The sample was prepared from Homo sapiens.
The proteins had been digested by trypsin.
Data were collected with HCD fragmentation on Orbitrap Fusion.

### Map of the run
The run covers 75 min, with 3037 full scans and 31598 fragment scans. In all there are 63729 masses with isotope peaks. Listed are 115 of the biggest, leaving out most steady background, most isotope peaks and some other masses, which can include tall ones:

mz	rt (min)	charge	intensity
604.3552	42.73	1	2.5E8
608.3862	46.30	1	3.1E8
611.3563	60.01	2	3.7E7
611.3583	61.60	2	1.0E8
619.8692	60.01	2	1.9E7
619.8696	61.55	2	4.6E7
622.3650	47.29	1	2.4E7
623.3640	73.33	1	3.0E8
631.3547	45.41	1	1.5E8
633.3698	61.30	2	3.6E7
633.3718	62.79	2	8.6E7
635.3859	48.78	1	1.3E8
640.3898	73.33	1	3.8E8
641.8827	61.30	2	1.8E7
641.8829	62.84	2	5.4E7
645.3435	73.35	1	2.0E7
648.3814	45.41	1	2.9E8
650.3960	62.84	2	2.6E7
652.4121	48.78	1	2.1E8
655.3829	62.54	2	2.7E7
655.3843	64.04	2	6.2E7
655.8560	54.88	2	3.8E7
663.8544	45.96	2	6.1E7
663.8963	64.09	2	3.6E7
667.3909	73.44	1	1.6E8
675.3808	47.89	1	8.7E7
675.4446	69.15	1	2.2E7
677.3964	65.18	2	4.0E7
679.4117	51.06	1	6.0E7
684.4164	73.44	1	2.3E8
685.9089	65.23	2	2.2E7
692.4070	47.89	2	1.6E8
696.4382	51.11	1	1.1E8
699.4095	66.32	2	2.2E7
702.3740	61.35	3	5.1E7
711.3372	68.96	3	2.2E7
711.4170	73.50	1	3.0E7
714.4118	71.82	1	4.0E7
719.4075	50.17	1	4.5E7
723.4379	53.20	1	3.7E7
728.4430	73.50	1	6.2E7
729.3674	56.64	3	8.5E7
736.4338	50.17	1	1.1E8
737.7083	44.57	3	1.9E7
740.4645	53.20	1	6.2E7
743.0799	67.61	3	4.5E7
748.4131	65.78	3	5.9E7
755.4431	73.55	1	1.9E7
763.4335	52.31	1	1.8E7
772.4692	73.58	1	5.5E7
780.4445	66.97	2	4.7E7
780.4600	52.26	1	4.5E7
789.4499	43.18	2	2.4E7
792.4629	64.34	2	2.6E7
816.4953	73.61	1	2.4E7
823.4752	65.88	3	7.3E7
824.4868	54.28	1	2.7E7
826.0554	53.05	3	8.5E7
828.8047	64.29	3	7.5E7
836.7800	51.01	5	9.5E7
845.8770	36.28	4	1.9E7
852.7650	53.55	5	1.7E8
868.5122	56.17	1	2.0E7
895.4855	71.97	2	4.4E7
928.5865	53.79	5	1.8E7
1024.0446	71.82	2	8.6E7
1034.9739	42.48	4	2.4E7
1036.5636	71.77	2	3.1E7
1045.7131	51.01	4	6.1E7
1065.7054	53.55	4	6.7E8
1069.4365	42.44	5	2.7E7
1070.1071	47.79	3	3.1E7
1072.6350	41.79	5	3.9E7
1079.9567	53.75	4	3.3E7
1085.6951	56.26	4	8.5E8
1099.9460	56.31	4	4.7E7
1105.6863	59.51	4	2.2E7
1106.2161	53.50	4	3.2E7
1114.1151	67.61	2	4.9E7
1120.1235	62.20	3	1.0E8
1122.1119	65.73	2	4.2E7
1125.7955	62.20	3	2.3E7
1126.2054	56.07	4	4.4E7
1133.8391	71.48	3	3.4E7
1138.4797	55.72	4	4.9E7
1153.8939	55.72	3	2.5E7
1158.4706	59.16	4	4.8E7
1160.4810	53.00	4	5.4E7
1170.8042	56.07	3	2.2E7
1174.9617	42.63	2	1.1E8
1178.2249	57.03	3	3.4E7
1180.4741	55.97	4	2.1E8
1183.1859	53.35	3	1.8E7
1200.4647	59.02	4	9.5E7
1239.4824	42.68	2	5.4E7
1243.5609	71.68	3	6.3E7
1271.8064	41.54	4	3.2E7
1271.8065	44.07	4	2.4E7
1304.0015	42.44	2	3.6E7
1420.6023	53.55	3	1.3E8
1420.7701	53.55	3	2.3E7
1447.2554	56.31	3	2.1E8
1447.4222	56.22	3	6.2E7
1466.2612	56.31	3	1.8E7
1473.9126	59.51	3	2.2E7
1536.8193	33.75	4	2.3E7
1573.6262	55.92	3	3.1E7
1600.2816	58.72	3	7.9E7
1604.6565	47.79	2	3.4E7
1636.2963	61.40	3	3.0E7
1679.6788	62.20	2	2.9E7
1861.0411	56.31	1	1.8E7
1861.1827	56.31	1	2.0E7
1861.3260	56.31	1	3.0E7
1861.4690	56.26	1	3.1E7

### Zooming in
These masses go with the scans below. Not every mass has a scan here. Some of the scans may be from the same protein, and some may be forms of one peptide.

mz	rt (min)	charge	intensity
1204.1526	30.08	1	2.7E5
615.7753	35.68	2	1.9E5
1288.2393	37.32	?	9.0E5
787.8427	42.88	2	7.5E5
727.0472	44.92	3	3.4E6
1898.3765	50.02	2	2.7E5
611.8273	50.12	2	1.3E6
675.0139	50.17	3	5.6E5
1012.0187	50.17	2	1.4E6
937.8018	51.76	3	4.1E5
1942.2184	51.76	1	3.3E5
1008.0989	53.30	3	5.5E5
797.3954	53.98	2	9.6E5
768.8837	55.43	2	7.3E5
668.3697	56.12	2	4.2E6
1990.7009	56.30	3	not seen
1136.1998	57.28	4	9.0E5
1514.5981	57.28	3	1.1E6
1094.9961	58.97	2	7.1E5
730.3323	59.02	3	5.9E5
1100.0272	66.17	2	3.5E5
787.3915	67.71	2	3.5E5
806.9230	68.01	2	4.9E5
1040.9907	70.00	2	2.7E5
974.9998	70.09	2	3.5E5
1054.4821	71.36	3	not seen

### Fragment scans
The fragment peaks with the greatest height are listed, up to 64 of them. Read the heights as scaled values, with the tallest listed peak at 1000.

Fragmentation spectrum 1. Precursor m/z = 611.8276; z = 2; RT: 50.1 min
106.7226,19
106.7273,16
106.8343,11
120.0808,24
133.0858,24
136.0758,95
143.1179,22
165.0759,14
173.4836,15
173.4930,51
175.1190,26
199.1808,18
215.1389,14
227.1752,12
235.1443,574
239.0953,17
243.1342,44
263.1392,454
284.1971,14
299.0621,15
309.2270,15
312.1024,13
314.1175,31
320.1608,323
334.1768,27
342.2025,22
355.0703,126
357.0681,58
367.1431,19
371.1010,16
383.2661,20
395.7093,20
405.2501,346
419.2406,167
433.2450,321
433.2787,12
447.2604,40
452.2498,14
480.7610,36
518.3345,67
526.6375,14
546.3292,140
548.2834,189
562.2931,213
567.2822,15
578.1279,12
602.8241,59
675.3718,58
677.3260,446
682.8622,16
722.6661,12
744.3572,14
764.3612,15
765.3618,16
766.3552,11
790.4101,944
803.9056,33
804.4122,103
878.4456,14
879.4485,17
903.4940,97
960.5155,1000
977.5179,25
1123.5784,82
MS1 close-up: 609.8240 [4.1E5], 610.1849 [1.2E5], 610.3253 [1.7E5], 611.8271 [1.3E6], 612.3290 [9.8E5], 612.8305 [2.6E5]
Peptide: VYGILEEPFR
Confidence in the match: firm, 99%
Runners-up: none
Identified fragments: 120.0808 [imm F], 136.0758 [imm Y], 175.1190 [y1], 199.1808 [IL-CO internal], 215.1389 [LE-CO internal], 227.1752 [IL internal], 235.1443 [a2], 243.1342 [LE internal], 263.1392 [b2], 284.1971 [GIL internal], 320.1608 [b3], 334.1768 [YGI internal], 395.7093 [y6²⁺], 405.2501 [a4], 419.2406 [y3], 433.2450 [b4], 447.2604 [YGIL internal], 452.2498 [y7²⁺], 480.7610 [y8²⁺], 518.3345 [a5], 546.3292 [b5], 548.2834 [y4], 562.2931 [y9²⁺], 602.8241 [p-H2O²⁺], 675.3718 [b6], 677.3260 [y5], 790.4101 [y6], 804.4122 [b7], 903.4940 [y7], 960.5155 [y8], 1123.5784 [y9]

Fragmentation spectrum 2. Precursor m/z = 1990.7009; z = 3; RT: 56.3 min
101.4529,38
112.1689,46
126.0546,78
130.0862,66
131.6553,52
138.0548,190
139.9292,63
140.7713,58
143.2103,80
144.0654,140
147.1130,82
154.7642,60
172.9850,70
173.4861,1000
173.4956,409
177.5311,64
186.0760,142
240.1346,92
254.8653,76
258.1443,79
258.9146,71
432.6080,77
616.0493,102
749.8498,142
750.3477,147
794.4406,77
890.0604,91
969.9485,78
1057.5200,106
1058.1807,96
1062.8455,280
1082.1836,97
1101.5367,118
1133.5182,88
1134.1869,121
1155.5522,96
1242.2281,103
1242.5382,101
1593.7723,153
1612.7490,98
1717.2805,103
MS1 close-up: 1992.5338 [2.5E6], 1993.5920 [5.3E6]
Peptide: unknown

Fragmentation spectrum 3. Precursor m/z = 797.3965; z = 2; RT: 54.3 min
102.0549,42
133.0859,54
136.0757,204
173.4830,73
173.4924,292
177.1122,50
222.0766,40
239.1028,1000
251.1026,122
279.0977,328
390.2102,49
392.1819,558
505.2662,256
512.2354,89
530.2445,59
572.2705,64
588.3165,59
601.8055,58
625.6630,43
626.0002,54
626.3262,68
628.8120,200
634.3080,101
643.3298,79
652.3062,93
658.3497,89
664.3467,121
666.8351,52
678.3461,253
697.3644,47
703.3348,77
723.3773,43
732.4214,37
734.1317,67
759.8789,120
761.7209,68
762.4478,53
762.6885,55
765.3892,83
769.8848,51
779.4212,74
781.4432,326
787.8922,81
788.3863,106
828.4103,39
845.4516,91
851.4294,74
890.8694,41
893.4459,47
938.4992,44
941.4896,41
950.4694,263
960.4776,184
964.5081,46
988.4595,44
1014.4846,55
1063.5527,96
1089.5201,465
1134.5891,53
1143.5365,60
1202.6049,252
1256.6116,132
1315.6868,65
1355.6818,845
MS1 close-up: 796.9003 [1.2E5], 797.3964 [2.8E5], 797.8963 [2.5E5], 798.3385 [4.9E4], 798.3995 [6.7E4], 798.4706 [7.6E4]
Peptide: DYLIEDGTVHLVYG
Confidence in the match: firm, 99%
Runners-up: none
Identified fragments: 102.0549 [imm E], 136.0757 [imm Y], 239.1028 [y2], 251.1026 [a2], 279.0977 [b2], 392.1819 [b3], 505.2662 [b4], 572.2705 [b10²⁺], 588.3165 [y5], 601.8055 [y11²⁺], 628.8120 [b11²⁺], 634.3080 [b5], 658.3497 [y12²⁺], 678.3461 [b12²⁺], 759.8789 [b13²⁺], 788.3863 [p-H2O²⁺], 845.4516 [y8], 960.4776 [y9], 988.4595 [b9-H2O], 1089.5201 [y10], 1143.5365 [b10], 1202.6049 [y11], 1256.6116 [b11], 1315.6868 [y12], 1355.6818 [b12]

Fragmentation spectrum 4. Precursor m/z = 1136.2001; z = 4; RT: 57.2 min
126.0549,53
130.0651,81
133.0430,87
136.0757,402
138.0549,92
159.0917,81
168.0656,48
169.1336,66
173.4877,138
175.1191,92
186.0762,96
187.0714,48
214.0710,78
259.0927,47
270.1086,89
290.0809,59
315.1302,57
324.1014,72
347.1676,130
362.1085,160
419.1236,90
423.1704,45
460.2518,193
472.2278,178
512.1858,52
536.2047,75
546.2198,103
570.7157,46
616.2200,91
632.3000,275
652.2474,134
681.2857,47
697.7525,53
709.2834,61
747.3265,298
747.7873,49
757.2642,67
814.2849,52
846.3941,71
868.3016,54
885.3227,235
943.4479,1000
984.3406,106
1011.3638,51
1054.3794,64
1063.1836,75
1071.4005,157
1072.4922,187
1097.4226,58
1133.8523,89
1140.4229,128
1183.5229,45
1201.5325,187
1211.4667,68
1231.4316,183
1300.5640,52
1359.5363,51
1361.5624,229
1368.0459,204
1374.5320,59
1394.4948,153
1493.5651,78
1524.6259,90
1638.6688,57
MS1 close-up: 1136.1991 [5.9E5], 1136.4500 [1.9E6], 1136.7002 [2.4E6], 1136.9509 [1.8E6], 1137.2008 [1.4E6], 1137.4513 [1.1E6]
Peptide: NPDGDEEGAWC[Carbamidomethyl]YVADQPGDFEYC[Carbamidomethyl]DLNYC[Carbamidomethyl]EEPVDGDLGDR
Confidence in the match: firm, 99%
Runners-up: none
Identified fragments: 133.0430 [imm C(cam)], 136.0757 [imm Y], 159.0917 [imm W], 175.1191 [y1], 187.0714 [EG internal], 259.0927 [EE internal], 270.1086 [PDG internal], 290.0809 [C[Carbamidomethyl]E internal], 315.1302 [ADQ internal], 324.1014 [C[Carbamidomethyl]Y internal], 347.1676 [y3], 419.1236 [C[Carbamidomethyl]EE internal], 423.1704 [C[Carbamidomethyl]YV internal], 460.2518 [y4], 472.2278 [y9²⁺], 546.2198 [PGDFE internal], 632.3000 [y6], 681.2857 [y12²⁺], 709.2834 [PGDFEY internal], 747.3265 [y7], 757.2642 [b7], 814.2849 [b8], 846.3941 [y8], 868.3016 [b9-NH3], 885.3227 [b9], 943.4479 [y9], 1054.3794 [b10-NH3], 1071.4005 [b10], 1072.4922 [y10], 1183.5229 [y11-H2O], 1201.5325 [y11], 1231.4316 [b11], 1359.5363 [y23-NH3²⁺], 1361.5624 [y12], 1368.0459 [y23²⁺], 1394.4948 [b12], 1493.5651 [b13], 1524.6259 [y13], 1638.6688 [y14]

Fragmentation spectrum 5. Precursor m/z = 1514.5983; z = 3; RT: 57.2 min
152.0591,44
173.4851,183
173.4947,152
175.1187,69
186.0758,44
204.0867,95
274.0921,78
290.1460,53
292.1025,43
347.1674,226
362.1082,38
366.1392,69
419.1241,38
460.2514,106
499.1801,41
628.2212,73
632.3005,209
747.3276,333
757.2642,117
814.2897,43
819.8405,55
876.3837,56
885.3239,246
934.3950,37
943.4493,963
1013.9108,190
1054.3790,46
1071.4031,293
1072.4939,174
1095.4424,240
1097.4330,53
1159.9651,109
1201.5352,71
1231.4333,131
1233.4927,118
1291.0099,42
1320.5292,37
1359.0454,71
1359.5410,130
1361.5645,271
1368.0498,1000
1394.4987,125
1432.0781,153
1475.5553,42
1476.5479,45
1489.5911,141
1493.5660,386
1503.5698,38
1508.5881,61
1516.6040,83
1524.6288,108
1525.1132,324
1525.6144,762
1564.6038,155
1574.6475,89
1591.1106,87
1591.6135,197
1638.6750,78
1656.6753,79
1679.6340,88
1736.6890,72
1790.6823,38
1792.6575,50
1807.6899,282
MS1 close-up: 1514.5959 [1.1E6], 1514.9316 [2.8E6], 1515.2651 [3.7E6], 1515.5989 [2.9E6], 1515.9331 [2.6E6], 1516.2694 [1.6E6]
The same neutral mass as scan 4, at another charge and at about the same time. The peaks in common include that scan's y7, y9, y10, y11, y12, y13, y14 and y23²⁺.
Peptide: NPDGDEEGAWC[Carbamidomethyl]YVADQPGDFEYC[Carbamidomethyl]DLNYC[Carbamidomethyl]EEPVDGDLGDR
Confidence in the match: firm, 99%
Runners-up: none
Identified fragments: 175.1187 [y1], 290.1460 [y2], 347.1674 [y3], 366.1392 [b4-H2O], 419.1241 [C[Carbamidomethyl]EE internal], 460.2514 [y4], 499.1801 [b5], 628.2212 [b6], 632.3005 [y6], 747.3276 [y7], 757.2642 [b7], 814.2897 [b8], 819.8405 [y14²⁺], 876.3837 [y15²⁺], 885.3239 [b9], 943.4493 [y9], 1013.9108 [y17²⁺], 1054.3790 [b10-NH3], 1071.4031 [b10], 1072.4939 [y10], 1095.4424 [y18²⁺], 1159.9651 [y19²⁺], 1201.5352 [y11], 1231.4333 [b11], 1233.4927 [y20²⁺], 1291.0099 [y21²⁺], 1359.0454 [y23-H2O²⁺], 1359.5410 [y23-NH3²⁺], 1361.5645 [y12], 1368.0498 [y23²⁺], 1394.4987 [b12], 1432.0781 [y24²⁺], 1475.5553 [b13-H2O], 1476.5479 [b13-NH3], 1489.5911 [y25²⁺], 1493.5660 [b13], 1508.5881 [p-H2O³⁺], 1516.6040 [y26-NH3²⁺], 1524.6288 [y13], 1525.1132 [y26²⁺], 1525.6144 [y26²⁺ M+1], 1564.6038 [b14], 1574.6475 [y27²⁺], 1638.6750 [y14], 1679.6340 [b15], 1807.6899 [b16]

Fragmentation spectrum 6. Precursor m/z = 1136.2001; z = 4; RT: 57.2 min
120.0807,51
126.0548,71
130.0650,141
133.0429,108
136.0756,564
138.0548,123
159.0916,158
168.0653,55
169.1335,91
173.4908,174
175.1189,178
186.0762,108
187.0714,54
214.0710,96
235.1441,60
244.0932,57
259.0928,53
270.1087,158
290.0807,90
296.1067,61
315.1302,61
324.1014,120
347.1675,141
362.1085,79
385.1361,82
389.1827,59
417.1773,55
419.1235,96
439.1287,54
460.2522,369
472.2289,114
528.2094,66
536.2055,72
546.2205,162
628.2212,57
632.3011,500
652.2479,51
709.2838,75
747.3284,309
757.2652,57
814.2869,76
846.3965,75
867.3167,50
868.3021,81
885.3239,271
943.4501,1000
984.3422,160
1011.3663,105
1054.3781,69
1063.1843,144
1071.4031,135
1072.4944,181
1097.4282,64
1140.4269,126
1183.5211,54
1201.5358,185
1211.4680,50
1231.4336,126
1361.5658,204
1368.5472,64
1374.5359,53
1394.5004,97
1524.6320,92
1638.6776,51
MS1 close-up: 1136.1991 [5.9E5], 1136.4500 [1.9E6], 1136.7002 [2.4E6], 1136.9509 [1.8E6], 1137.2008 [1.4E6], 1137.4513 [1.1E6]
Same precursor as scan 4 and at about the same time. Recurring here: scan 4's y8, y9, y9²⁺, y10, y11, y12, y13 and y14.
Peptide: NPDGDEEGAWC[Carbamidomethyl]YVADQPGDFEYC[Carbamidomethyl]DLNYC[Carbamidomethyl]EEPVDGDLGDR
Confidence in the match: firm, 99%
Runners-up: none
Identified fragments: 120.0807 [imm F], 133.0429 [imm C(cam)], 136.0756 [imm Y], 159.0916 [imm W], 175.1189 [y1], 187.0714 [EG internal], 244.0932 [DQ internal], 259.0928 [EE internal], 270.1087 [PDG internal], 290.0807 [C[Carbamidomethyl]E internal], 296.1067 [C[Carbamidomethyl]Y-CO internal], 315.1302 [ADQ internal], 324.1014 [C[Carbamidomethyl]Y internal], 347.1675 [y3], 385.1361 [PDGD internal], 417.1773 [PGDF internal], 419.1235 [C[Carbamidomethyl]EE internal], 439.1287 [YC[Carbamidomethyl]D internal], 460.2522 [y4], 472.2289 [y9²⁺], 546.2205 [PGDFE internal], 628.2212 [b6], 632.3011 [y6], 709.2838 [PGDFEY internal], 747.3284 [y7], 757.2652 [b7], 814.2869 [b8], 846.3965 [y8], 867.3167 [b9-H2O], 868.3021 [b9-NH3], 885.3239 [b9], 943.4501 [y9], 1054.3781 [b10-NH3], 1071.4031 [b10], 1072.4944 [y10], 1183.5211 [y11-H2O], 1201.5358 [y11], 1231.4336 [b11], 1361.5658 [y12], 1394.5004 [b12], 1524.6320 [y13], 1638.6776 [y14]

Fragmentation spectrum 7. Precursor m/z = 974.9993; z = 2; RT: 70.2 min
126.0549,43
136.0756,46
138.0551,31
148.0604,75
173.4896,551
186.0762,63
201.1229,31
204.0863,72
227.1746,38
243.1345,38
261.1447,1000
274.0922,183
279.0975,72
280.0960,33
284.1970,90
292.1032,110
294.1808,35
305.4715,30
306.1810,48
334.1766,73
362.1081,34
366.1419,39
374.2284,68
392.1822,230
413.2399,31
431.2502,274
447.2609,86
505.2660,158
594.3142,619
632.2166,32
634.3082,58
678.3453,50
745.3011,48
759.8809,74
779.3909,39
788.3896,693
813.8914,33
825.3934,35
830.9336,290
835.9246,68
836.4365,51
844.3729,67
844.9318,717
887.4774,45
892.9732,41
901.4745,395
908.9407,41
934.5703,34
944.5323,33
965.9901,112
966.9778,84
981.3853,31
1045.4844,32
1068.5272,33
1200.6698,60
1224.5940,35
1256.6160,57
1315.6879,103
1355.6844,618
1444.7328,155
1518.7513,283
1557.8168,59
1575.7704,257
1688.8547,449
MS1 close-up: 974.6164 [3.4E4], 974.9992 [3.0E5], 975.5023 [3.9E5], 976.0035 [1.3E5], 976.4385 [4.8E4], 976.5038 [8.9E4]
Relative to scan 3, this peptide measures about 355.21 Da heavier. Shared peaks include that scan's b2, b3, b4, b5, b11, b12, b12²⁺ and b13²⁺. Shifted by that mass: scan 3's y2 to 594.3142 (y5 here), y8 to 1200.6698 (y11 here), y9 to 1315.6879 (y12 here), y10 to 1444.7328 (y13 here), y11 to 1557.8168 (y14 here).
Peptide: DYLIEDGTVHLVYGILE
Confidence in the match: firm, 99%
Runners-up: none
Identified fragments: 136.0756 [imm Y], 148.0604 [y1], 201.1229 [TV internal], 227.1746 [LI internal], 243.1345 [y2-H2O], 261.1447 [y2], 279.0975 [b2], 284.1970 [GIL internal], 334.1766 [YGI internal], 374.2284 [y3], 392.1822 [b3], 413.2399 [y4-H2O], 431.2502 [y4], 447.2609 [YGIL internal], 505.2660 [b4], 594.3142 [y5], 634.3082 [b5], 678.3453 [b12²⁺], 759.8809 [b13²⁺], 779.3909 [b14-H2O²⁺], 788.3896 [b14²⁺], 835.9246 [b15-H2O²⁺], 844.9318 [b15²⁺], 901.4745 [b16²⁺], 965.9901 [p-H2O²⁺], 1200.6698 [y11], 1256.6160 [b11], 1315.6879 [y12], 1355.6844 [b12], 1444.7328 [y13], 1518.7513 [b13], 1557.8168 [y14], 1575.7704 [b14], 1688.8547 [b15]

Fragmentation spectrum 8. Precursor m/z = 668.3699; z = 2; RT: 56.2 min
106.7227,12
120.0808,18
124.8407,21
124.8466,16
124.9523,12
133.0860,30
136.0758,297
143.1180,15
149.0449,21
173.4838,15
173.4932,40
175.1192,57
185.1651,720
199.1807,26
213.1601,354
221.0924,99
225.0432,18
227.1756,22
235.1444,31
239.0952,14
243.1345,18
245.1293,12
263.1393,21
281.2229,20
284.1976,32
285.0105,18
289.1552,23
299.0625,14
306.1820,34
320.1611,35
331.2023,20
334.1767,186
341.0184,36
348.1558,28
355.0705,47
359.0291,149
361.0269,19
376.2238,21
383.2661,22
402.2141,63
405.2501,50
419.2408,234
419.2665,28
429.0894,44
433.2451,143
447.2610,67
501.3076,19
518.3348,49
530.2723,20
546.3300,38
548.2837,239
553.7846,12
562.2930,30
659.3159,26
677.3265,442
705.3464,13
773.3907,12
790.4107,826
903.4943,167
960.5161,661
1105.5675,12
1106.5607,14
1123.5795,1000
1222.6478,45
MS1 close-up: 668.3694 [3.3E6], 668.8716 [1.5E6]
Against scan 1, the neutral mass is about 113.08 Da heavier. The peaks in common include scan 1's y3, y4, y5, y6, y7, y8, y9 and y9²⁺. Shifted by that mass: scan 1's b2 to 376.2238 (b3 here), b3 to 433.2451 (b4 here), b4 to 546.3300 (b5 here).
Peptide: LVYGILEEPFR
Confidence in the match: firm, 99%
Runners-up: none
Identified fragments: 120.0808 [imm F], 136.0758 [imm Y], 175.1192 [y1], 185.1651 [a2], 199.1807 [IL-CO internal], 213.1601 [b2], 221.0924 [YG internal], 227.1756 [IL internal], 235.1444 [VY-CO internal], 243.1345 [LE internal], 245.1293 [PF internal], 263.1393 [VY internal], 284.1976 [GIL internal], 320.1611 [VYG internal], 334.1767 [YGI internal], 376.2238 [b3], 402.2141 [y3-NH3], 405.2501 [a4], 419.2408 [y3], 433.2451 [b4], 447.2610 [YGIL internal], 518.3348 [a5], 530.2723 [y4-H2O], 546.3300 [b5], 548.2837 [y4], 553.7846 [y9-NH3²⁺], 562.2930 [y9²⁺], 659.3159 [y5-H2O], 677.3265 [y5], 773.3907 [y6-NH3], 790.4107 [y6], 903.4943 [y7], 960.5161 [y8], 1105.5675 [y9-H2O], 1106.5607 [y9-NH3], 1123.5795 [y9], 1222.6478 [y10]

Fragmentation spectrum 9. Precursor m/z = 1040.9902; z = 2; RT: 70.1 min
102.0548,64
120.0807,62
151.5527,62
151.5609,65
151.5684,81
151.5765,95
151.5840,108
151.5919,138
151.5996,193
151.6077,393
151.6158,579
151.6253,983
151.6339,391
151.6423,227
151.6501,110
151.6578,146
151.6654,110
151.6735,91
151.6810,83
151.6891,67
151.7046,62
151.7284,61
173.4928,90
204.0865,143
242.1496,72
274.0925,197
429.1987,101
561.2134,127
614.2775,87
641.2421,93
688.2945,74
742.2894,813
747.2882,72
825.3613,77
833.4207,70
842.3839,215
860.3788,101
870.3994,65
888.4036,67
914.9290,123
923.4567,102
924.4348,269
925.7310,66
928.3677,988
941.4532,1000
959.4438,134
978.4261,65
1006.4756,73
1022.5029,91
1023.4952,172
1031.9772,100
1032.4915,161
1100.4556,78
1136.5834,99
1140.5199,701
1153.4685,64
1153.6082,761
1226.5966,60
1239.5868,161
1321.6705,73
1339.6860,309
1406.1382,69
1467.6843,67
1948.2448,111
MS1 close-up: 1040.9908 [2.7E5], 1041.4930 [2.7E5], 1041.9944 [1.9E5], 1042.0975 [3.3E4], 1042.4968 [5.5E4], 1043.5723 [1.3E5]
Peptide: GELENADLVVLWTDGDTAY
Confidence in the match: good, 90%
Runners-up: none
Identified fragments: 102.0548 [imm E], 429.1987 [b4], 614.2775 [b6], 641.2421 [y6], 742.2894 [y7], 825.3613 [b8-NH3], 842.3839 [b8], 924.4348 [b9-NH3], 928.3677 [y8], 941.4532 [b9], 1023.4952 [b10-NH3], 1031.9772 [p-H2O²⁺], 1136.5834 [b11-NH3], 1140.5199 [y10], 1153.6082 [b11], 1239.5868 [y11], 1321.6705 [b12-H2O], 1339.6860 [b12], 1467.6843 [y13]

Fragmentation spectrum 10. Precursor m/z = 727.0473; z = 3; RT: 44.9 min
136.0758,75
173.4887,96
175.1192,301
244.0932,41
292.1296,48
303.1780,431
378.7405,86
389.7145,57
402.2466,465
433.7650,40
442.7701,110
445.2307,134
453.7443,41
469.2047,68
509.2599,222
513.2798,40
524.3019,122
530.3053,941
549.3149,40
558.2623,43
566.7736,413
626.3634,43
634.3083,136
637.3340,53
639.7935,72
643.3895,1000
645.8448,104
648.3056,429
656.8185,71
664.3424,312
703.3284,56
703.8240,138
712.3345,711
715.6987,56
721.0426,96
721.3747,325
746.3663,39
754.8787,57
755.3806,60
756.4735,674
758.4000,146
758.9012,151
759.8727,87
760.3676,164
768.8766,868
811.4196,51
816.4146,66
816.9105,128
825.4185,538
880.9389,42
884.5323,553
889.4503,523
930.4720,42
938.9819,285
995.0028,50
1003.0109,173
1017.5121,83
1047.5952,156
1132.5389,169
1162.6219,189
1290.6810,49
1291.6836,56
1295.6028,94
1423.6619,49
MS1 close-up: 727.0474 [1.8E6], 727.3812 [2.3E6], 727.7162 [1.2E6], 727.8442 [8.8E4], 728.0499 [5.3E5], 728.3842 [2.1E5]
Peptide: GQIHLDPQQDYQLLQVQR
Confidence in the match: firm, 99%
Runners-up: none
Identified fragments: 136.0758 [imm Y], 175.1192 [y1], 244.0932 [QD internal], 292.1296 [YQ internal], 303.1780 [y2], 378.7405 [y6²⁺], 402.2466 [y3], 442.7701 [y7²⁺], 445.2307 [b8²⁺], 469.2047 [DPQQ internal], 509.2599 [b9²⁺], 513.2798 [y4-NH3], 524.3019 [y8²⁺], 530.3053 [y4], 549.3149 [b5], 558.2623 [b10-NH3²⁺], 566.7736 [b10²⁺], 626.3634 [y5-NH3], 637.3340 [y10-NH3²⁺], 639.7935 [b11-NH3²⁺], 643.3895 [y5], 645.8448 [y10²⁺], 648.3056 [b11²⁺], 664.3424 [b6], 703.3284 [b12-H2O²⁺], 703.8240 [b12-NH3²⁺], 712.3345 [b12²⁺], 721.0426 [p-H2O³⁺], 721.3747 [p-NH3³⁺], 756.4735 [y6], 758.4000 [y12²⁺], 758.9012 [y12²⁺ M+1], 759.8727 [b13-H2O²⁺], 760.3676 [b13-NH3²⁺], 768.8766 [b13²⁺], 816.4146 [b14-H2O²⁺], 816.9105 [b14-NH3²⁺], 825.4185 [b14²⁺], 880.9389 [b15-NH3²⁺], 884.5323 [y7], 889.4503 [b8], 930.4720 [b16-NH3²⁺], 938.9819 [b16²⁺], 1003.0109 [b17²⁺], 1017.5121 [b9], 1047.5952 [y8], 1132.5389 [b10], 1162.6219 [y9], 1290.6810 [y10], 1291.6836 [y10 M+1], 1295.6028 [b11], 1423.6619 [b12]

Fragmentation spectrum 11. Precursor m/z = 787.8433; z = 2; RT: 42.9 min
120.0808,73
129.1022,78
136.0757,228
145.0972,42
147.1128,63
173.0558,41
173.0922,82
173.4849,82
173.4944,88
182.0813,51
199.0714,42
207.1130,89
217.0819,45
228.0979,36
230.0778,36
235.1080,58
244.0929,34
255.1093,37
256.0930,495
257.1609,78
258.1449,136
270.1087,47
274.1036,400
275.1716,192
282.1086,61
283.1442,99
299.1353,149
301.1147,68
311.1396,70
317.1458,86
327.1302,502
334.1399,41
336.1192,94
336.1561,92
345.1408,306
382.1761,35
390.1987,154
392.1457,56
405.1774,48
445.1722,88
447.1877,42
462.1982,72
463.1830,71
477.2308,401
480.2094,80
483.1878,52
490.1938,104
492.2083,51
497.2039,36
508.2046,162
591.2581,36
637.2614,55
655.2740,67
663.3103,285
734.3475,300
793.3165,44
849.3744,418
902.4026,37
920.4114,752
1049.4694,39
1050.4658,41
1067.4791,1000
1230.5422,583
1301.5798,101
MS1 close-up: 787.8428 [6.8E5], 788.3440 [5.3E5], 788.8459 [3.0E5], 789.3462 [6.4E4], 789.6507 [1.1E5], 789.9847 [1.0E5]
Peptide: GDTAYFADAWSDQK
Confidence in the match: firm, 99%
Runners-up: none
Identified fragments: 120.0808 [imm F], 129.1022 [y1-H2O], 136.0757 [imm Y], 145.0972 [TA-CO internal], 147.1128 [y1], 173.0558 [b2], 173.0922 [TA internal], 199.0714 [DT-H2O internal], 207.1130 [AY-CO internal], 217.0819 [DT internal], 235.1080 [AY internal], 244.0929 [DQ internal], 256.0930 [b3-H2O], 257.1609 [y2-H2O], 258.1449 [y2-NH3], 274.1036 [b3], 275.1716 [y2], 283.1442 [YF-CO internal], 311.1396 [YF internal], 317.1458 [a4], 327.1302 [b4-H2O], 334.1399 [FAD internal], 336.1561 [TAY internal], 345.1408 [b4], 382.1761 [AYF internal], 390.1987 [y3], 405.1774 [FADA internal], 477.2308 [y4], 480.2094 [a5], 490.1938 [b5-H2O], 497.2039 [YFAD internal], 508.2046 [b5], 637.2614 [b6-H2O], 655.2740 [b6], 663.3103 [y5], 734.3475 [y6], 849.3744 [y7], 902.4026 [y8-H2O], 920.4114 [y8], 1049.4694 [y9-H2O], 1050.4658 [y9-H2O M+1], 1067.4791 [y9], 1230.5422 [y10], 1301.5798 [y11]

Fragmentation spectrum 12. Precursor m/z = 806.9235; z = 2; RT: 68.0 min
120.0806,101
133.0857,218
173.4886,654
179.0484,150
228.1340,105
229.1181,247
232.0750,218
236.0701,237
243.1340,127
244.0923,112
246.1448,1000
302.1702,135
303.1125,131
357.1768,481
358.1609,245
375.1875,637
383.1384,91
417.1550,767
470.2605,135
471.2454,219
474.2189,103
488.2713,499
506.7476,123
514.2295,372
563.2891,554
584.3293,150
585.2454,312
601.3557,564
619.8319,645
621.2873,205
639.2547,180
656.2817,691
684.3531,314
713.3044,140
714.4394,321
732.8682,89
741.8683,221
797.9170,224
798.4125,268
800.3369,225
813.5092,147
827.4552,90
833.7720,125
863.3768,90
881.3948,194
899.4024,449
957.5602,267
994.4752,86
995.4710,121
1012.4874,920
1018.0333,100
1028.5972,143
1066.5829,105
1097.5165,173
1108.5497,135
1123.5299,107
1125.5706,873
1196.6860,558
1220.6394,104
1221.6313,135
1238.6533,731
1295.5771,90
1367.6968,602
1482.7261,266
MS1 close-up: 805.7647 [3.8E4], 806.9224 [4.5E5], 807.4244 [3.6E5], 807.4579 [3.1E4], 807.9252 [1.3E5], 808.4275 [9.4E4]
Peptide: AC[Carbamidomethyl]ANPAAGSVILLENL
Confidence in the match: firm, 99%
Runners-up: none
Identified fragments: 228.1340 [y2-H2O], 229.1181 [y2-NH3], 232.0750 [b2], 243.1340 [LE internal], 244.0923 [EN internal], 246.1448 [y2], 303.1125 [b3], 357.1768 [y3-H2O], 358.1609 [y3-NH3], 375.1875 [y3], 417.1550 [b4], 470.2605 [y4-H2O], 471.2454 [y4-NH3], 488.2713 [y4], 584.3293 [y5-NH3], 585.2454 [b6], 601.3557 [y5], 639.2547 [b7-NH3], 656.2817 [b7], 713.3044 [b8], 714.4394 [y6], 797.9170 [p-H2O²⁺], 798.4125 [p-NH3²⁺], 800.3369 [b9], 813.5092 [y7], 881.3948 [b10-H2O], 899.4024 [b10], 957.5602 [y9], 994.4752 [b11-H2O], 1012.4874 [b11], 1028.5972 [y10], 1108.5497 [b12-NH3], 1125.5706 [b12], 1196.6860 [y12], 1220.6394 [b13-H2O], 1221.6313 [b13-NH3], 1238.6533 [b13], 1367.6968 [b14]

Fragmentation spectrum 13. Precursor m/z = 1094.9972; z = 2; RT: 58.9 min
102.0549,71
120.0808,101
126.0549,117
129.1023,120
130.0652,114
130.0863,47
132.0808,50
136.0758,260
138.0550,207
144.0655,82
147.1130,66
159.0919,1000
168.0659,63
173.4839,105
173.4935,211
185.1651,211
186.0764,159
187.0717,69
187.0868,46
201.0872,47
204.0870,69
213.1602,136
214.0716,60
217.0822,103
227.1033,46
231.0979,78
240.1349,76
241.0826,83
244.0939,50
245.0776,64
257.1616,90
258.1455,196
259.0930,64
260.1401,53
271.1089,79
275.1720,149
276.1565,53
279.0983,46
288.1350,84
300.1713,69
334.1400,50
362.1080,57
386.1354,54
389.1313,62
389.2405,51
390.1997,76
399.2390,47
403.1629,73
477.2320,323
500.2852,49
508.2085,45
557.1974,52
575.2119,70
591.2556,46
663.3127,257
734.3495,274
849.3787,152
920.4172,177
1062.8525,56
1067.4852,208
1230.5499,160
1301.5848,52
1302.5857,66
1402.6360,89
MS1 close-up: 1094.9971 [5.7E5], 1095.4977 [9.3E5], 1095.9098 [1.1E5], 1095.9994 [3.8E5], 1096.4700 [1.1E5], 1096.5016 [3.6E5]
Against scan 11, the neutral mass is about 614.31 Da heavier. Shared peaks include that scan's y4, y5, y6, y7, y8, y9, y10 and y11.
Peptide: VLWTDGDTAYFADAWSDQK
Confidence in the match: firm, 99%
Runners-up: none
Identified fragments: 120.0808 [imm F], 129.1023 [y1-H2O], 130.0863 [y1-NH3], 136.0758 [imm Y], 147.1130 [y1], 159.0919 [imm W], 185.1651 [a2], 187.0717 [AD internal], 213.1602 [b2], 217.0822 [TD internal], 244.0939 [DQ internal], 257.1616 [y2-H2O], 258.1455 [y2-NH3], 260.1401 [WT-CO internal], 275.1720 [y2], 288.1350 [WT internal], 300.1713 [LW internal], 334.1400 [FAD internal], 389.1313 [TDGD internal], 390.1997 [y3], 399.2390 [b3], 403.1629 [WTD internal], 477.2320 [y4], 500.2852 [b4], 663.3127 [y5], 734.3495 [y6], 849.3787 [y7], 920.4172 [y8], 1067.4852 [y9], 1230.5499 [y10], 1301.5848 [y11], 1302.5857 [y11 M+1], 1402.6360 [y12]

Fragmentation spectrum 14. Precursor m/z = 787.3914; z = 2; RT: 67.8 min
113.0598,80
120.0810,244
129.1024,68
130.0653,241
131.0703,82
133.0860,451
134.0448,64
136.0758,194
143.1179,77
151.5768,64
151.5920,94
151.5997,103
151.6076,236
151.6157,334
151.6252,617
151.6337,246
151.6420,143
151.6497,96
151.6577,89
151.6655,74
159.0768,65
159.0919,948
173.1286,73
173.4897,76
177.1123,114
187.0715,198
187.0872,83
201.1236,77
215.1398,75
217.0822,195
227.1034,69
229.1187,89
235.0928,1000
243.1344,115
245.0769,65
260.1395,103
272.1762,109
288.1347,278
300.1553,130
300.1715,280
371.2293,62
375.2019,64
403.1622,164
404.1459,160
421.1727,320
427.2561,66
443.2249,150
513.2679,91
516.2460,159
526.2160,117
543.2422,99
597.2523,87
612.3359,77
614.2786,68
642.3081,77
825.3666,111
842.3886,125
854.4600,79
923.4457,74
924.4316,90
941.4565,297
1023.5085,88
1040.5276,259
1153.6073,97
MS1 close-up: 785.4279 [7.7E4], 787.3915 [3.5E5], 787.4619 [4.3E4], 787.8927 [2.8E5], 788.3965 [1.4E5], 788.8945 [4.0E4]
Against scan 9, this peptide measures about 507.20 Da lighter. Shared peaks include scan 9's b6, b8, b9 and b11. Shifted by that mass: that scan's y6 to 134.0448 (y1 here), y7 to 235.0928 (y2 here), y8 to 421.1727 (y3 here).
Peptide: GELENADLVVLWTD
Confidence in the match: firm, 99%
Runners-up: none
Identified fragments: 134.0448 [y1], 159.0768 [a2], 159.0919 [imm W], 187.0715 [b2], 201.1236 [DL-CO internal], 215.1398 [EL-CO internal], 217.0822 [y2-H2O], 229.1187 [DL internal], 235.0928 [y2], 243.1344 [EL internal], 260.1395 [WT-CO internal], 272.1762 [LW-CO internal], 288.1347 [WT internal], 300.1553 [b3], 300.1715 [LW internal], 403.1622 [y3-H2O], 421.1727 [y3], 427.2561 [DLVV internal], 516.2460 [y4-H2O], 526.2160 [b5-NH3], 543.2422 [b5], 597.2523 [b6-NH3], 614.2786 [b6], 825.3666 [b8-NH3], 842.3886 [b8], 923.4457 [b9-H2O], 924.4316 [b9-NH3], 941.4565 [b9], 1023.5085 [b10-NH3], 1040.5276 [b10], 1153.6073 [b11]

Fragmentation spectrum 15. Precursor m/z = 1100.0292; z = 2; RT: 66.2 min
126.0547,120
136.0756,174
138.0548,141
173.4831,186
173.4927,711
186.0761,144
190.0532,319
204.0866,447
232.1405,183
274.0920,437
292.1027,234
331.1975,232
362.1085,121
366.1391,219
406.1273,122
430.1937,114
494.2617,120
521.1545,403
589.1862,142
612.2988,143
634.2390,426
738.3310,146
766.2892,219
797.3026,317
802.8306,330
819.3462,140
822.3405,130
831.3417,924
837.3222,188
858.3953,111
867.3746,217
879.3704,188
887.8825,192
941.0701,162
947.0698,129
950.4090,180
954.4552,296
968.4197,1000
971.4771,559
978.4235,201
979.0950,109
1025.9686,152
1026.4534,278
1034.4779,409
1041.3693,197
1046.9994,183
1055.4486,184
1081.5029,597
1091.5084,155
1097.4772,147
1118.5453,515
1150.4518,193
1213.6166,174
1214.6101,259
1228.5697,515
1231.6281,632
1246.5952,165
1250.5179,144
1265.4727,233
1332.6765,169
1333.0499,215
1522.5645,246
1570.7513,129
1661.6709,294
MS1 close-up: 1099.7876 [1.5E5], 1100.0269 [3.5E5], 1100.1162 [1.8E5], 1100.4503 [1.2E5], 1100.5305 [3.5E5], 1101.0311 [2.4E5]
Peptide: SVNESLNNLFITEEDYQAL
Confidence in the match: firm, 99%
Runners-up: none
Identified fragments: 136.0756 [imm Y], 331.1975 [y3], 430.1937 [b4], 494.2617 [y4], 612.2988 [b6-H2O], 738.3310 [y6], 858.3953 [b8], 867.3746 [y7], 950.4090 [y8-H2O], 954.4552 [b9-NH3], 968.4197 [y8], 971.4771 [b9], 1081.5029 [y9], 1091.5084 [p-NH3²⁺], 1118.5453 [b10], 1213.6166 [b11-H2O], 1214.6101 [b11-NH3], 1228.5697 [y10], 1231.6281 [b11], 1332.6765 [b12]

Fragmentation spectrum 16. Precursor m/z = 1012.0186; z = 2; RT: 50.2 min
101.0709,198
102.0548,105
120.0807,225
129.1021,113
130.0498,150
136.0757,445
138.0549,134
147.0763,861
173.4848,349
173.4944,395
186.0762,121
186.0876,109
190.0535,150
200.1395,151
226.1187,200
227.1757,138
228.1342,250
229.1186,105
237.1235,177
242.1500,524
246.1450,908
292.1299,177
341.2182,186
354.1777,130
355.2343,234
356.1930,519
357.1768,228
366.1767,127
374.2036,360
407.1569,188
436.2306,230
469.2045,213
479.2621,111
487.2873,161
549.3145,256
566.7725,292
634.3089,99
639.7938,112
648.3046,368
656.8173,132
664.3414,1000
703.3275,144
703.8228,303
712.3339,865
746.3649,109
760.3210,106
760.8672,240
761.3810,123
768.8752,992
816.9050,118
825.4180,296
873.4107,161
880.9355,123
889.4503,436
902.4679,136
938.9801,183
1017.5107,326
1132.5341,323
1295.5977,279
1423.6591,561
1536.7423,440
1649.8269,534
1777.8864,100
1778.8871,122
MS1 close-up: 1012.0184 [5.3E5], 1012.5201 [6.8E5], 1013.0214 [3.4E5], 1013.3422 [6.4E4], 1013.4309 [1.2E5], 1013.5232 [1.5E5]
Against scan 10, this peptide measures about 156.10 Da lighter. Shared peaks include that scan's b10²⁺, b11, b11²⁺, b12, b12²⁺, b13²⁺, b14²⁺ and b16²⁺. Moved by the same mass: scan 10's y2 to 147.0763 (y1 here), y3 to 246.1450 (y2 here), y4 to 374.2036 (y3 here), y5 to 487.2873 (y4 here).
Peptide: GQIHLDPQQDYQLLQVQ
Confidence in the match: firm, 99%
Runners-up: none
Identified fragments: 101.0709 [imm Q], 130.0498 [y1-NH3], 136.0757 [imm Y], 147.0763 [y1], 186.0876 [b2], 226.1187 [PQ internal], 227.1757 [LL internal], 228.1342 [y2-H2O], 229.1186 [y2-NH3], 242.1500 [QI internal], 246.1450 [y2], 292.1299 [YQ internal], 341.2182 [LQV internal], 354.1777 [PQQ internal], 355.2343 [QLL internal], 356.1930 [y3-H2O], 357.1768 [y3-NH3], 366.1767 [HLD internal], 374.2036 [y3], 407.1569 [QDY internal], 436.2306 [b4], 469.2045 [DPQQ internal], 479.2621 [IHLD internal], 487.2873 [y4], 549.3145 [b5], 566.7725 [b10²⁺], 639.7938 [b11-NH3²⁺], 648.3046 [b11²⁺], 664.3414 [b6], 703.3275 [b12-H2O²⁺], 703.8228 [b12-NH3²⁺], 712.3339 [b12²⁺], 760.3210 [PQQDYQ internal], 768.8752 [b13²⁺], 816.9050 [b14-NH3²⁺], 825.4180 [b14²⁺], 880.9355 [b15-NH3²⁺], 889.4503 [b8], 938.9801 [b16²⁺], 1017.5107 [b9], 1132.5341 [b10], 1295.5977 [b11], 1423.6591 [b12], 1536.7423 [b13], 1649.8269 [b14], 1777.8864 [b15], 1778.8871 [b15 M+1]

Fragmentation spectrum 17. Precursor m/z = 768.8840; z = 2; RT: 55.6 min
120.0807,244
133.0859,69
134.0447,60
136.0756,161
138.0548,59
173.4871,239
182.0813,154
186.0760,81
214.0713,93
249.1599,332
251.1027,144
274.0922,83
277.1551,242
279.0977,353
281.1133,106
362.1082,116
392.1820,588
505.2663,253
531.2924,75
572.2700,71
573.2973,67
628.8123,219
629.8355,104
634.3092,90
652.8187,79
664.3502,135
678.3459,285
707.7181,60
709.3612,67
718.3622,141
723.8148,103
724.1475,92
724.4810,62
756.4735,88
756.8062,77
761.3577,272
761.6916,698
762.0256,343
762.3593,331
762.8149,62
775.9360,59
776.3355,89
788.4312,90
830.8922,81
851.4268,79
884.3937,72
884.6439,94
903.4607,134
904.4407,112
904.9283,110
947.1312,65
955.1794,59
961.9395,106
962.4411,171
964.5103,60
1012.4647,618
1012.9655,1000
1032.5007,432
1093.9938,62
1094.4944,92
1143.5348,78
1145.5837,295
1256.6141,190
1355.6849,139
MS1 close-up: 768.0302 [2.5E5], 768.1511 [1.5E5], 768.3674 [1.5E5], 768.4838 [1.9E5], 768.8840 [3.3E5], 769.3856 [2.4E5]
Against scan 3, this peptide measures about 57.02 Da lighter. The peaks in common include that scan's b4, b5, b10, b10²⁺, b11, b11²⁺, b12 and b12²⁺. Moved by the same mass: scan 3's y2 to 182.0813 (y1 here), y5 to 531.2924 (y4 here), y8 to 788.4312 (y7 here), y9 to 903.4607 (y8 here), y10 to 1032.5007 (y9 here).
Peptide: DYLIEDGTVHLVY
Confidence in the match: firm, 99%
Runners-up: none
Identified fragments: 136.0756 [imm Y], 182.0813 [y1], 251.1027 [a2], 279.0977 [b2], 392.1820 [b3], 505.2663 [b4], 531.2924 [y4], 572.2700 [b10²⁺], 573.2973 [y10²⁺], 628.8123 [b11²⁺], 629.8355 [y11²⁺], 634.3092 [b5], 678.3459 [b12²⁺], 788.4312 [y7], 903.4607 [y8], 1032.5007 [y9], 1143.5348 [b10], 1145.5837 [y10], 1256.6141 [b11], 1355.6849 [b12]

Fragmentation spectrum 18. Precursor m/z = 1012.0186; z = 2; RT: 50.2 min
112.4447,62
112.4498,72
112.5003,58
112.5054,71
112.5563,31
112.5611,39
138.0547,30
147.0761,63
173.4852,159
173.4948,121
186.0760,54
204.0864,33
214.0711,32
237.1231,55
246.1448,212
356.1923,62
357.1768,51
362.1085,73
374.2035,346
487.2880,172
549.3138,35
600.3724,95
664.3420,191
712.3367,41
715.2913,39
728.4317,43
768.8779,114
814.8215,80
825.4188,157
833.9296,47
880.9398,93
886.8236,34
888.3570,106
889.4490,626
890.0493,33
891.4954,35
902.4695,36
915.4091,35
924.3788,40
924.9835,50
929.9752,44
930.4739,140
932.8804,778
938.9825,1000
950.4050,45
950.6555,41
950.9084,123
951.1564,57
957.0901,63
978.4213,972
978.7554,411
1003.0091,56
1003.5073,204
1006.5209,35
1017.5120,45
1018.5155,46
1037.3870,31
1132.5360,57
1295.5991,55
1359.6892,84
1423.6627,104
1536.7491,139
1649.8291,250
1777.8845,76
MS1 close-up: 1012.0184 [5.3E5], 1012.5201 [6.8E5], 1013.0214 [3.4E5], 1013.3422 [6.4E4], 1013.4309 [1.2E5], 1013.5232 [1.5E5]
Same precursor as scan 16 and at about the same time. Recurring here: scan 16's b14, b14²⁺, b15, b16²⁺, y1, y2, y3 and y4.
Peptide: GQIHLDPQQDYQLLQVQ
Confidence in the match: firm, 99%
Runners-up: none
Identified fragments: 147.0761 [y1], 246.1448 [y2], 356.1923 [y3-H2O], 357.1768 [y3-NH3], 374.2035 [y3], 487.2880 [y4], 549.3138 [b5], 600.3724 [y5], 664.3420 [b6], 712.3367 [b12²⁺], 728.4317 [y6], 768.8779 [b13²⁺], 825.4188 [b14²⁺], 880.9398 [b15-NH3²⁺], 889.4490 [b8], 891.4954 [y7], 929.9752 [b16-H2O²⁺], 930.4739 [b16-NH3²⁺], 938.9825 [b16²⁺], 1003.0091 [p-H2O²⁺], 1003.5073 [p-NH3²⁺], 1006.5209 [y8], 1017.5120 [b9], 1018.5155 [b9 M+1], 1132.5360 [b10], 1295.5991 [b11], 1359.6892 [y11], 1423.6627 [b12], 1536.7491 [b13], 1649.8291 [b14], 1777.8845 [b15]

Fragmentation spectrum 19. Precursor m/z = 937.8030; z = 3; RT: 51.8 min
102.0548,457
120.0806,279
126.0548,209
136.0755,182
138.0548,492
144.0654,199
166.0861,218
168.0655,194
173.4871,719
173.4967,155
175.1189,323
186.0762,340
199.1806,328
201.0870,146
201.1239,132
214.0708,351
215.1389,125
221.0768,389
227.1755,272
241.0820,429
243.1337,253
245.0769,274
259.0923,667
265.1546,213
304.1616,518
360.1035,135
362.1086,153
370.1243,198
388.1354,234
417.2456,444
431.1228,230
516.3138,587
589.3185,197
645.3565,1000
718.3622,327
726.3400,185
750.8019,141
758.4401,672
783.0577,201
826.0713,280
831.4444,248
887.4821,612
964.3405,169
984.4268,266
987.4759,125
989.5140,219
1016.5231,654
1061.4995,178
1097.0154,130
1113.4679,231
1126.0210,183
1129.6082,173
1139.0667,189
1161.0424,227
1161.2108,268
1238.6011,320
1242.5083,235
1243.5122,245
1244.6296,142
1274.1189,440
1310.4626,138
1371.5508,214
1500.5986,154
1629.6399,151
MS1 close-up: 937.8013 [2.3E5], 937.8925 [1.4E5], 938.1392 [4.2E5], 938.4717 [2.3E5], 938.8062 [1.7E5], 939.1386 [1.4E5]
Peptide: ILEM[Oxidation]GITGPEGHALSRPEELEAEAVF
Confidence in the match: tentative, 60%
Runners-up: none
Identified fragments: 102.0548 [imm E], 120.0806 [imm F], 166.0861 [y1], 199.1806 [a2], 227.1755 [b2], 265.1546 [y2], 718.3622 [b14²⁺], 1061.4995 [y20-NH3²⁺], 1238.6011 [b23²⁺], 1274.1189 [b24²⁺]

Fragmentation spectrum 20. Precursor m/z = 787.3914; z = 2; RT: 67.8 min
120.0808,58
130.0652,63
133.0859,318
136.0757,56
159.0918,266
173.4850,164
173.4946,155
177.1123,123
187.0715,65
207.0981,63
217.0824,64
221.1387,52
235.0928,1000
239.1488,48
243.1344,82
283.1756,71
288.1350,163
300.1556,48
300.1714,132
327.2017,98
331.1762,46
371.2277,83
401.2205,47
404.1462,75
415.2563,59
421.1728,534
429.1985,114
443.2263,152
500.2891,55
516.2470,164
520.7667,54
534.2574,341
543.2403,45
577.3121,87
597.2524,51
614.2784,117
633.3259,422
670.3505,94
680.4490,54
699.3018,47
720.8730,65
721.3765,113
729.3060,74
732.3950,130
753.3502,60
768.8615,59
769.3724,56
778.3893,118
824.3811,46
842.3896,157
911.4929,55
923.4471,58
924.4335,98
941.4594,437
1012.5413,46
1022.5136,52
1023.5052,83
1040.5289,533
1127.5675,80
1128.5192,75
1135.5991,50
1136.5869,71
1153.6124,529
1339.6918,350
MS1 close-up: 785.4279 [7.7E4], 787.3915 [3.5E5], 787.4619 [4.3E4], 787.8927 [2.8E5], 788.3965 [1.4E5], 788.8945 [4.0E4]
Same precursor as scan 14 and at about the same time. Shared peaks include scan 14's b5, b6, b8, b9, b10, b11, y2 and y3.
Peptide: GELENADLVVLWTD
Confidence in the match: firm, 99%
Runners-up: none
Identified fragments: 159.0918 [imm W], 187.0715 [b2], 217.0824 [y2-H2O], 235.0928 [y2], 243.1344 [EL internal], 288.1350 [WT internal], 300.1556 [b3], 300.1714 [LW internal], 401.2205 [LWT internal], 421.1728 [y3], 429.1985 [b4], 500.2891 [VLWT internal], 516.2470 [y4-H2O], 534.2574 [y4], 543.2403 [b5], 597.2524 [b6-NH3], 614.2784 [b6], 633.3259 [y5], 729.3060 [b7], 732.3950 [y6], 778.3893 [p-H2O²⁺], 824.3811 [b8-H2O], 842.3896 [b8], 923.4471 [b9-H2O], 924.4335 [b9-NH3], 941.4594 [b9], 1022.5136 [b10-H2O], 1023.5052 [b10-NH3], 1040.5289 [b10], 1127.5675 [y10-H2O], 1135.5991 [b11-H2O], 1136.5869 [b11-NH3], 1153.6124 [b11], 1339.6918 [b12]

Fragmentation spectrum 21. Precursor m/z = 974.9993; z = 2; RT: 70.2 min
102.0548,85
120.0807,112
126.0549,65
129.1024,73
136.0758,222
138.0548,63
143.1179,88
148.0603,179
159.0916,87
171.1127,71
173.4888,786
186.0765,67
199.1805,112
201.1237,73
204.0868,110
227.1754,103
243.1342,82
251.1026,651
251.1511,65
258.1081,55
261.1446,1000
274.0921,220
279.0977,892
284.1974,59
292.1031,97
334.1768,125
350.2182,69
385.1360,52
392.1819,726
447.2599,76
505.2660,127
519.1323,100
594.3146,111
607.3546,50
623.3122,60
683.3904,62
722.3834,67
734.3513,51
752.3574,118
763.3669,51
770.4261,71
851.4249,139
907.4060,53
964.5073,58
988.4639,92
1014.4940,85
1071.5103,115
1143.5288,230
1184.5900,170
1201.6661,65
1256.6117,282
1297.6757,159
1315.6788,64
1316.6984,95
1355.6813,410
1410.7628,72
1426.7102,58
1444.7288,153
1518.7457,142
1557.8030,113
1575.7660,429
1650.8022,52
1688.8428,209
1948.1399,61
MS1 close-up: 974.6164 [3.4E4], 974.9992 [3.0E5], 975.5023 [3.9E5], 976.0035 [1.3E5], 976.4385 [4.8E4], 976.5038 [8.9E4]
The same precursor as scan 7 and at about the same time. The peaks in common include scan 7's b14, b15, y1, y2, y5, y12, y13 and y14.
Peptide: DYLIEDGTVHLVYGILE
Confidence in the match: firm, 99%
Runners-up: none
Identified fragments: 102.0548 [imm E], 136.0758 [imm Y], 143.1179 [GI-CO internal], 148.0603 [y1], 171.1127 [GI internal], 199.1805 [LI-CO internal], 201.1237 [TV internal], 227.1754 [LI internal], 243.1342 [y2-H2O], 251.1026 [a2], 251.1511 [HL internal], 261.1446 [y2], 279.0977 [b2], 284.1974 [GIL internal], 334.1768 [YGI internal], 350.2182 [VHL internal], 392.1819 [b3], 447.2599 [YGIL internal], 505.2660 [b4], 594.3146 [y5], 907.4060 [b8], 988.4639 [b9-H2O], 1143.5288 [b10], 1256.6117 [b11], 1297.6757 [y12-H2O], 1315.6788 [y12], 1355.6813 [b12], 1426.7102 [y13-H2O], 1444.7288 [y13], 1518.7457 [b13], 1557.8030 [y14], 1575.7660 [b14], 1688.8428 [b15]

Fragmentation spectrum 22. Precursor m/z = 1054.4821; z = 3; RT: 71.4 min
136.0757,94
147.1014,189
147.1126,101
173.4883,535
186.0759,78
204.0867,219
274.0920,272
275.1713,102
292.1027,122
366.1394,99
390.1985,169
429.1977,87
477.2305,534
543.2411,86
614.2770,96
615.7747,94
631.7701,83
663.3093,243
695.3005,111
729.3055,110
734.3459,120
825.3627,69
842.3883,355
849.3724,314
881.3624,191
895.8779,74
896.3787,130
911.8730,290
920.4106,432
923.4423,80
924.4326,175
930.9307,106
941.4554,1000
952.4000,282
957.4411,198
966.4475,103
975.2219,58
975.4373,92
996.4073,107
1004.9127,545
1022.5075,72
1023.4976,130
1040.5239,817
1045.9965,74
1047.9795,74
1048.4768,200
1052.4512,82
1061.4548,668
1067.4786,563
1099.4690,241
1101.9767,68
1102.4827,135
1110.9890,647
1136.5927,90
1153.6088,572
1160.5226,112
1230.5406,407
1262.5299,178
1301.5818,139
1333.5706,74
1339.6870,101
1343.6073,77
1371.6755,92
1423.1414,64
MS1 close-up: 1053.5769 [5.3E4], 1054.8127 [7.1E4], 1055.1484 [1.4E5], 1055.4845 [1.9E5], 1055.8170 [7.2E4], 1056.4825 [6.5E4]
Compared with scan 13, the neutral mass is about 972.44 Da heavier. The peaks in common include that scan's y4, y5, y6, y7, y8, y9, y10 and y11. Shifted by that mass: that scan's b3 to 1371.6755 (b12 here).
Peptide: GELENADLVVLW[Dioxidation]TDGDTAYFADAWSDQK
Confidence in the match: fair, 70%
Runners-up: none
Identified fragments: 136.0757 [imm Y], 147.1126 [y1], 275.1713 [y2], 390.1985 [y3], 429.1977 [b4], 477.2305 [y4], 543.2411 [b5], 614.2770 [b6], 615.7747 [y10²⁺], 663.3093 [y5], 729.3055 [b7], 734.3459 [y6], 825.3627 [b8-NH3], 842.3883 [b8], 849.3724 [y7], 895.8779 [y16²⁺], 896.3787 [y16²⁺ M+1], 920.4106 [y8], 923.4423 [b9-H2O], 924.4326 [b9-NH3], 941.4554 [b9], 996.4073 [y17-NH3²⁺], 1004.9127 [y17²⁺], 1022.5075 [b10-H2O], 1023.4976 [b10-NH3], 1040.5239 [b10], 1048.4768 [p-H2O³⁺], 1052.4512 [y18-H2O²⁺], 1061.4548 [y18²⁺], 1067.4786 [y9], 1101.9767 [y19-H2O²⁺], 1102.4827 [y19-NH3²⁺], 1110.9890 [y19²⁺], 1136.5927 [b11-NH3], 1153.6088 [b11], 1160.5226 [y20²⁺], 1230.5406 [y10], 1301.5818 [y11], 1371.6755 [b12]

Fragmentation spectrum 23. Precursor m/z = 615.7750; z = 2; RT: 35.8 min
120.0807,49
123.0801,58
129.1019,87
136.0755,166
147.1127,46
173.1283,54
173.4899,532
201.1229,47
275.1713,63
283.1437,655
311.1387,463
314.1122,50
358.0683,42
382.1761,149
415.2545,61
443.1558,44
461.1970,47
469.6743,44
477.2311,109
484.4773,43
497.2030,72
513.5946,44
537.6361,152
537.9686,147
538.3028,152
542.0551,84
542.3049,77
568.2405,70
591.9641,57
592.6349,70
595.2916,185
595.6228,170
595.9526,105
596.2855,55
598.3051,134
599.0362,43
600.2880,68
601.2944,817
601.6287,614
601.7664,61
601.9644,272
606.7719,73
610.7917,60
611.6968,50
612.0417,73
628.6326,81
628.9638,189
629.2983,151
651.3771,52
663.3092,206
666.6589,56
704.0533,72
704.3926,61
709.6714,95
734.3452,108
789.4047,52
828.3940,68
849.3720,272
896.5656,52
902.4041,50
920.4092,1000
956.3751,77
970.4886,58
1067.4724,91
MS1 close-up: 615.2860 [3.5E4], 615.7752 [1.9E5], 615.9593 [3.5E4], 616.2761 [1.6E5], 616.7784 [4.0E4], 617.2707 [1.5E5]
Against scan 11, the neutral mass is about 344.14 Da lighter. Recurring here: scan 11's y1, y2, y4, y5, y6, y7, y8 and y9. Moved by the same mass: that scan's b6 to 311.1387 (b2 here).
Peptide: YFADAWSDQK
Confidence in the match: firm, 99%
Runners-up: none
Identified fragments: 120.0807 [imm F], 129.1019 [y1-H2O], 136.0755 [imm Y], 147.1127 [y1], 275.1713 [y2], 283.1437 [a2], 311.1387 [b2], 382.1761 [b3], 477.2311 [y4], 497.2030 [b4], 568.2405 [b5], 606.7719 [p-H2O²⁺], 663.3092 [y5], 734.3452 [y6], 849.3720 [y7], 902.4041 [y8-H2O], 920.4092 [y8], 956.3751 [b8], 1067.4724 [y9]

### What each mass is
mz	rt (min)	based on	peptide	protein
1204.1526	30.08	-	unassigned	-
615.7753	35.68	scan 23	YFADAWSDQK	DBH
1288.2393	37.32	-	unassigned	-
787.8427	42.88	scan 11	GDTAYFADAWSDQK	DBH
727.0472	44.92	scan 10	GQIHLDPQQDYQLLQVQR	DBH
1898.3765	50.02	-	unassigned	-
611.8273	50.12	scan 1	VYGILEEPFR	DBH
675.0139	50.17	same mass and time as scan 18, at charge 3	GQIHLDPQQDYQLLQVQ	DBH
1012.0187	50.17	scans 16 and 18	GQIHLDPQQDYQLLQVQ	DBH
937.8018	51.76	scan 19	ILEM[Oxidation]GITGPEGHALSRPEELEAEAVF (uncertain)	CRMP1, if the peptide is right
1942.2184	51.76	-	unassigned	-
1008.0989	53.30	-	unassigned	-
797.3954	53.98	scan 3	DYLIEDGTVHLVYG	DBH
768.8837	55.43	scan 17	DYLIEDGTVHLVY	DBH
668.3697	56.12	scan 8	LVYGILEEPFR	DBH
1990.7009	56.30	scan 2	unassigned	-
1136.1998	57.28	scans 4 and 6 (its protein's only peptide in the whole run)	NPDGDEEGAWC[Carbamidomethyl]YVADQPGDFEYC[Carbamidomethyl]DLNYC[Carbamidomethyl]EEPVDGDLGDR	F2 of Bos taurus, a contaminant (rests on one peptide)
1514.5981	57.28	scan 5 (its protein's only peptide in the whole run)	NPDGDEEGAWC[Carbamidomethyl]YVADQPGDFEYC[Carbamidomethyl]DLNYC[Carbamidomethyl]EEPVDGDLGDR	F2 of Bos taurus, a contaminant (rests on one peptide)
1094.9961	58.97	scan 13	VLWTDGDTAYFADAWSDQK	DBH
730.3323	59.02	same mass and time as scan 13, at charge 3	VLWTDGDTAYFADAWSDQK	DBH
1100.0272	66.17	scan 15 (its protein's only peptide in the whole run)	SVNESLNNLFITEEDYQAL	CLTC (rests on one peptide)
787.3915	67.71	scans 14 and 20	GELENADLVVLWTD	DBH
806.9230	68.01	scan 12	AC[Carbamidomethyl]ANPAAGSVILLENL	PGK1
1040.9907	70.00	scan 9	GELENADLVVLWTDGDTAY	DBH
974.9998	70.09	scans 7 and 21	DYLIEDGTVHLVYGILE	DBH
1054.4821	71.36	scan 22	GELENADLVVLW[Dioxidation]TDGDTAYFADAWSDQK (uncertain)	DBH, if the peptide is right

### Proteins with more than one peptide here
- Scans 1, 3, 7, 8, 9, 10, 11, 13, 14, 16, 17, 18, 20, 21 and 23: 12 peptides of Dopamine beta-hydroxylase (DBH, P09172). These scans cover residues 93-138 and 158-178 of its 617 residues. Scan 22 may belong here too.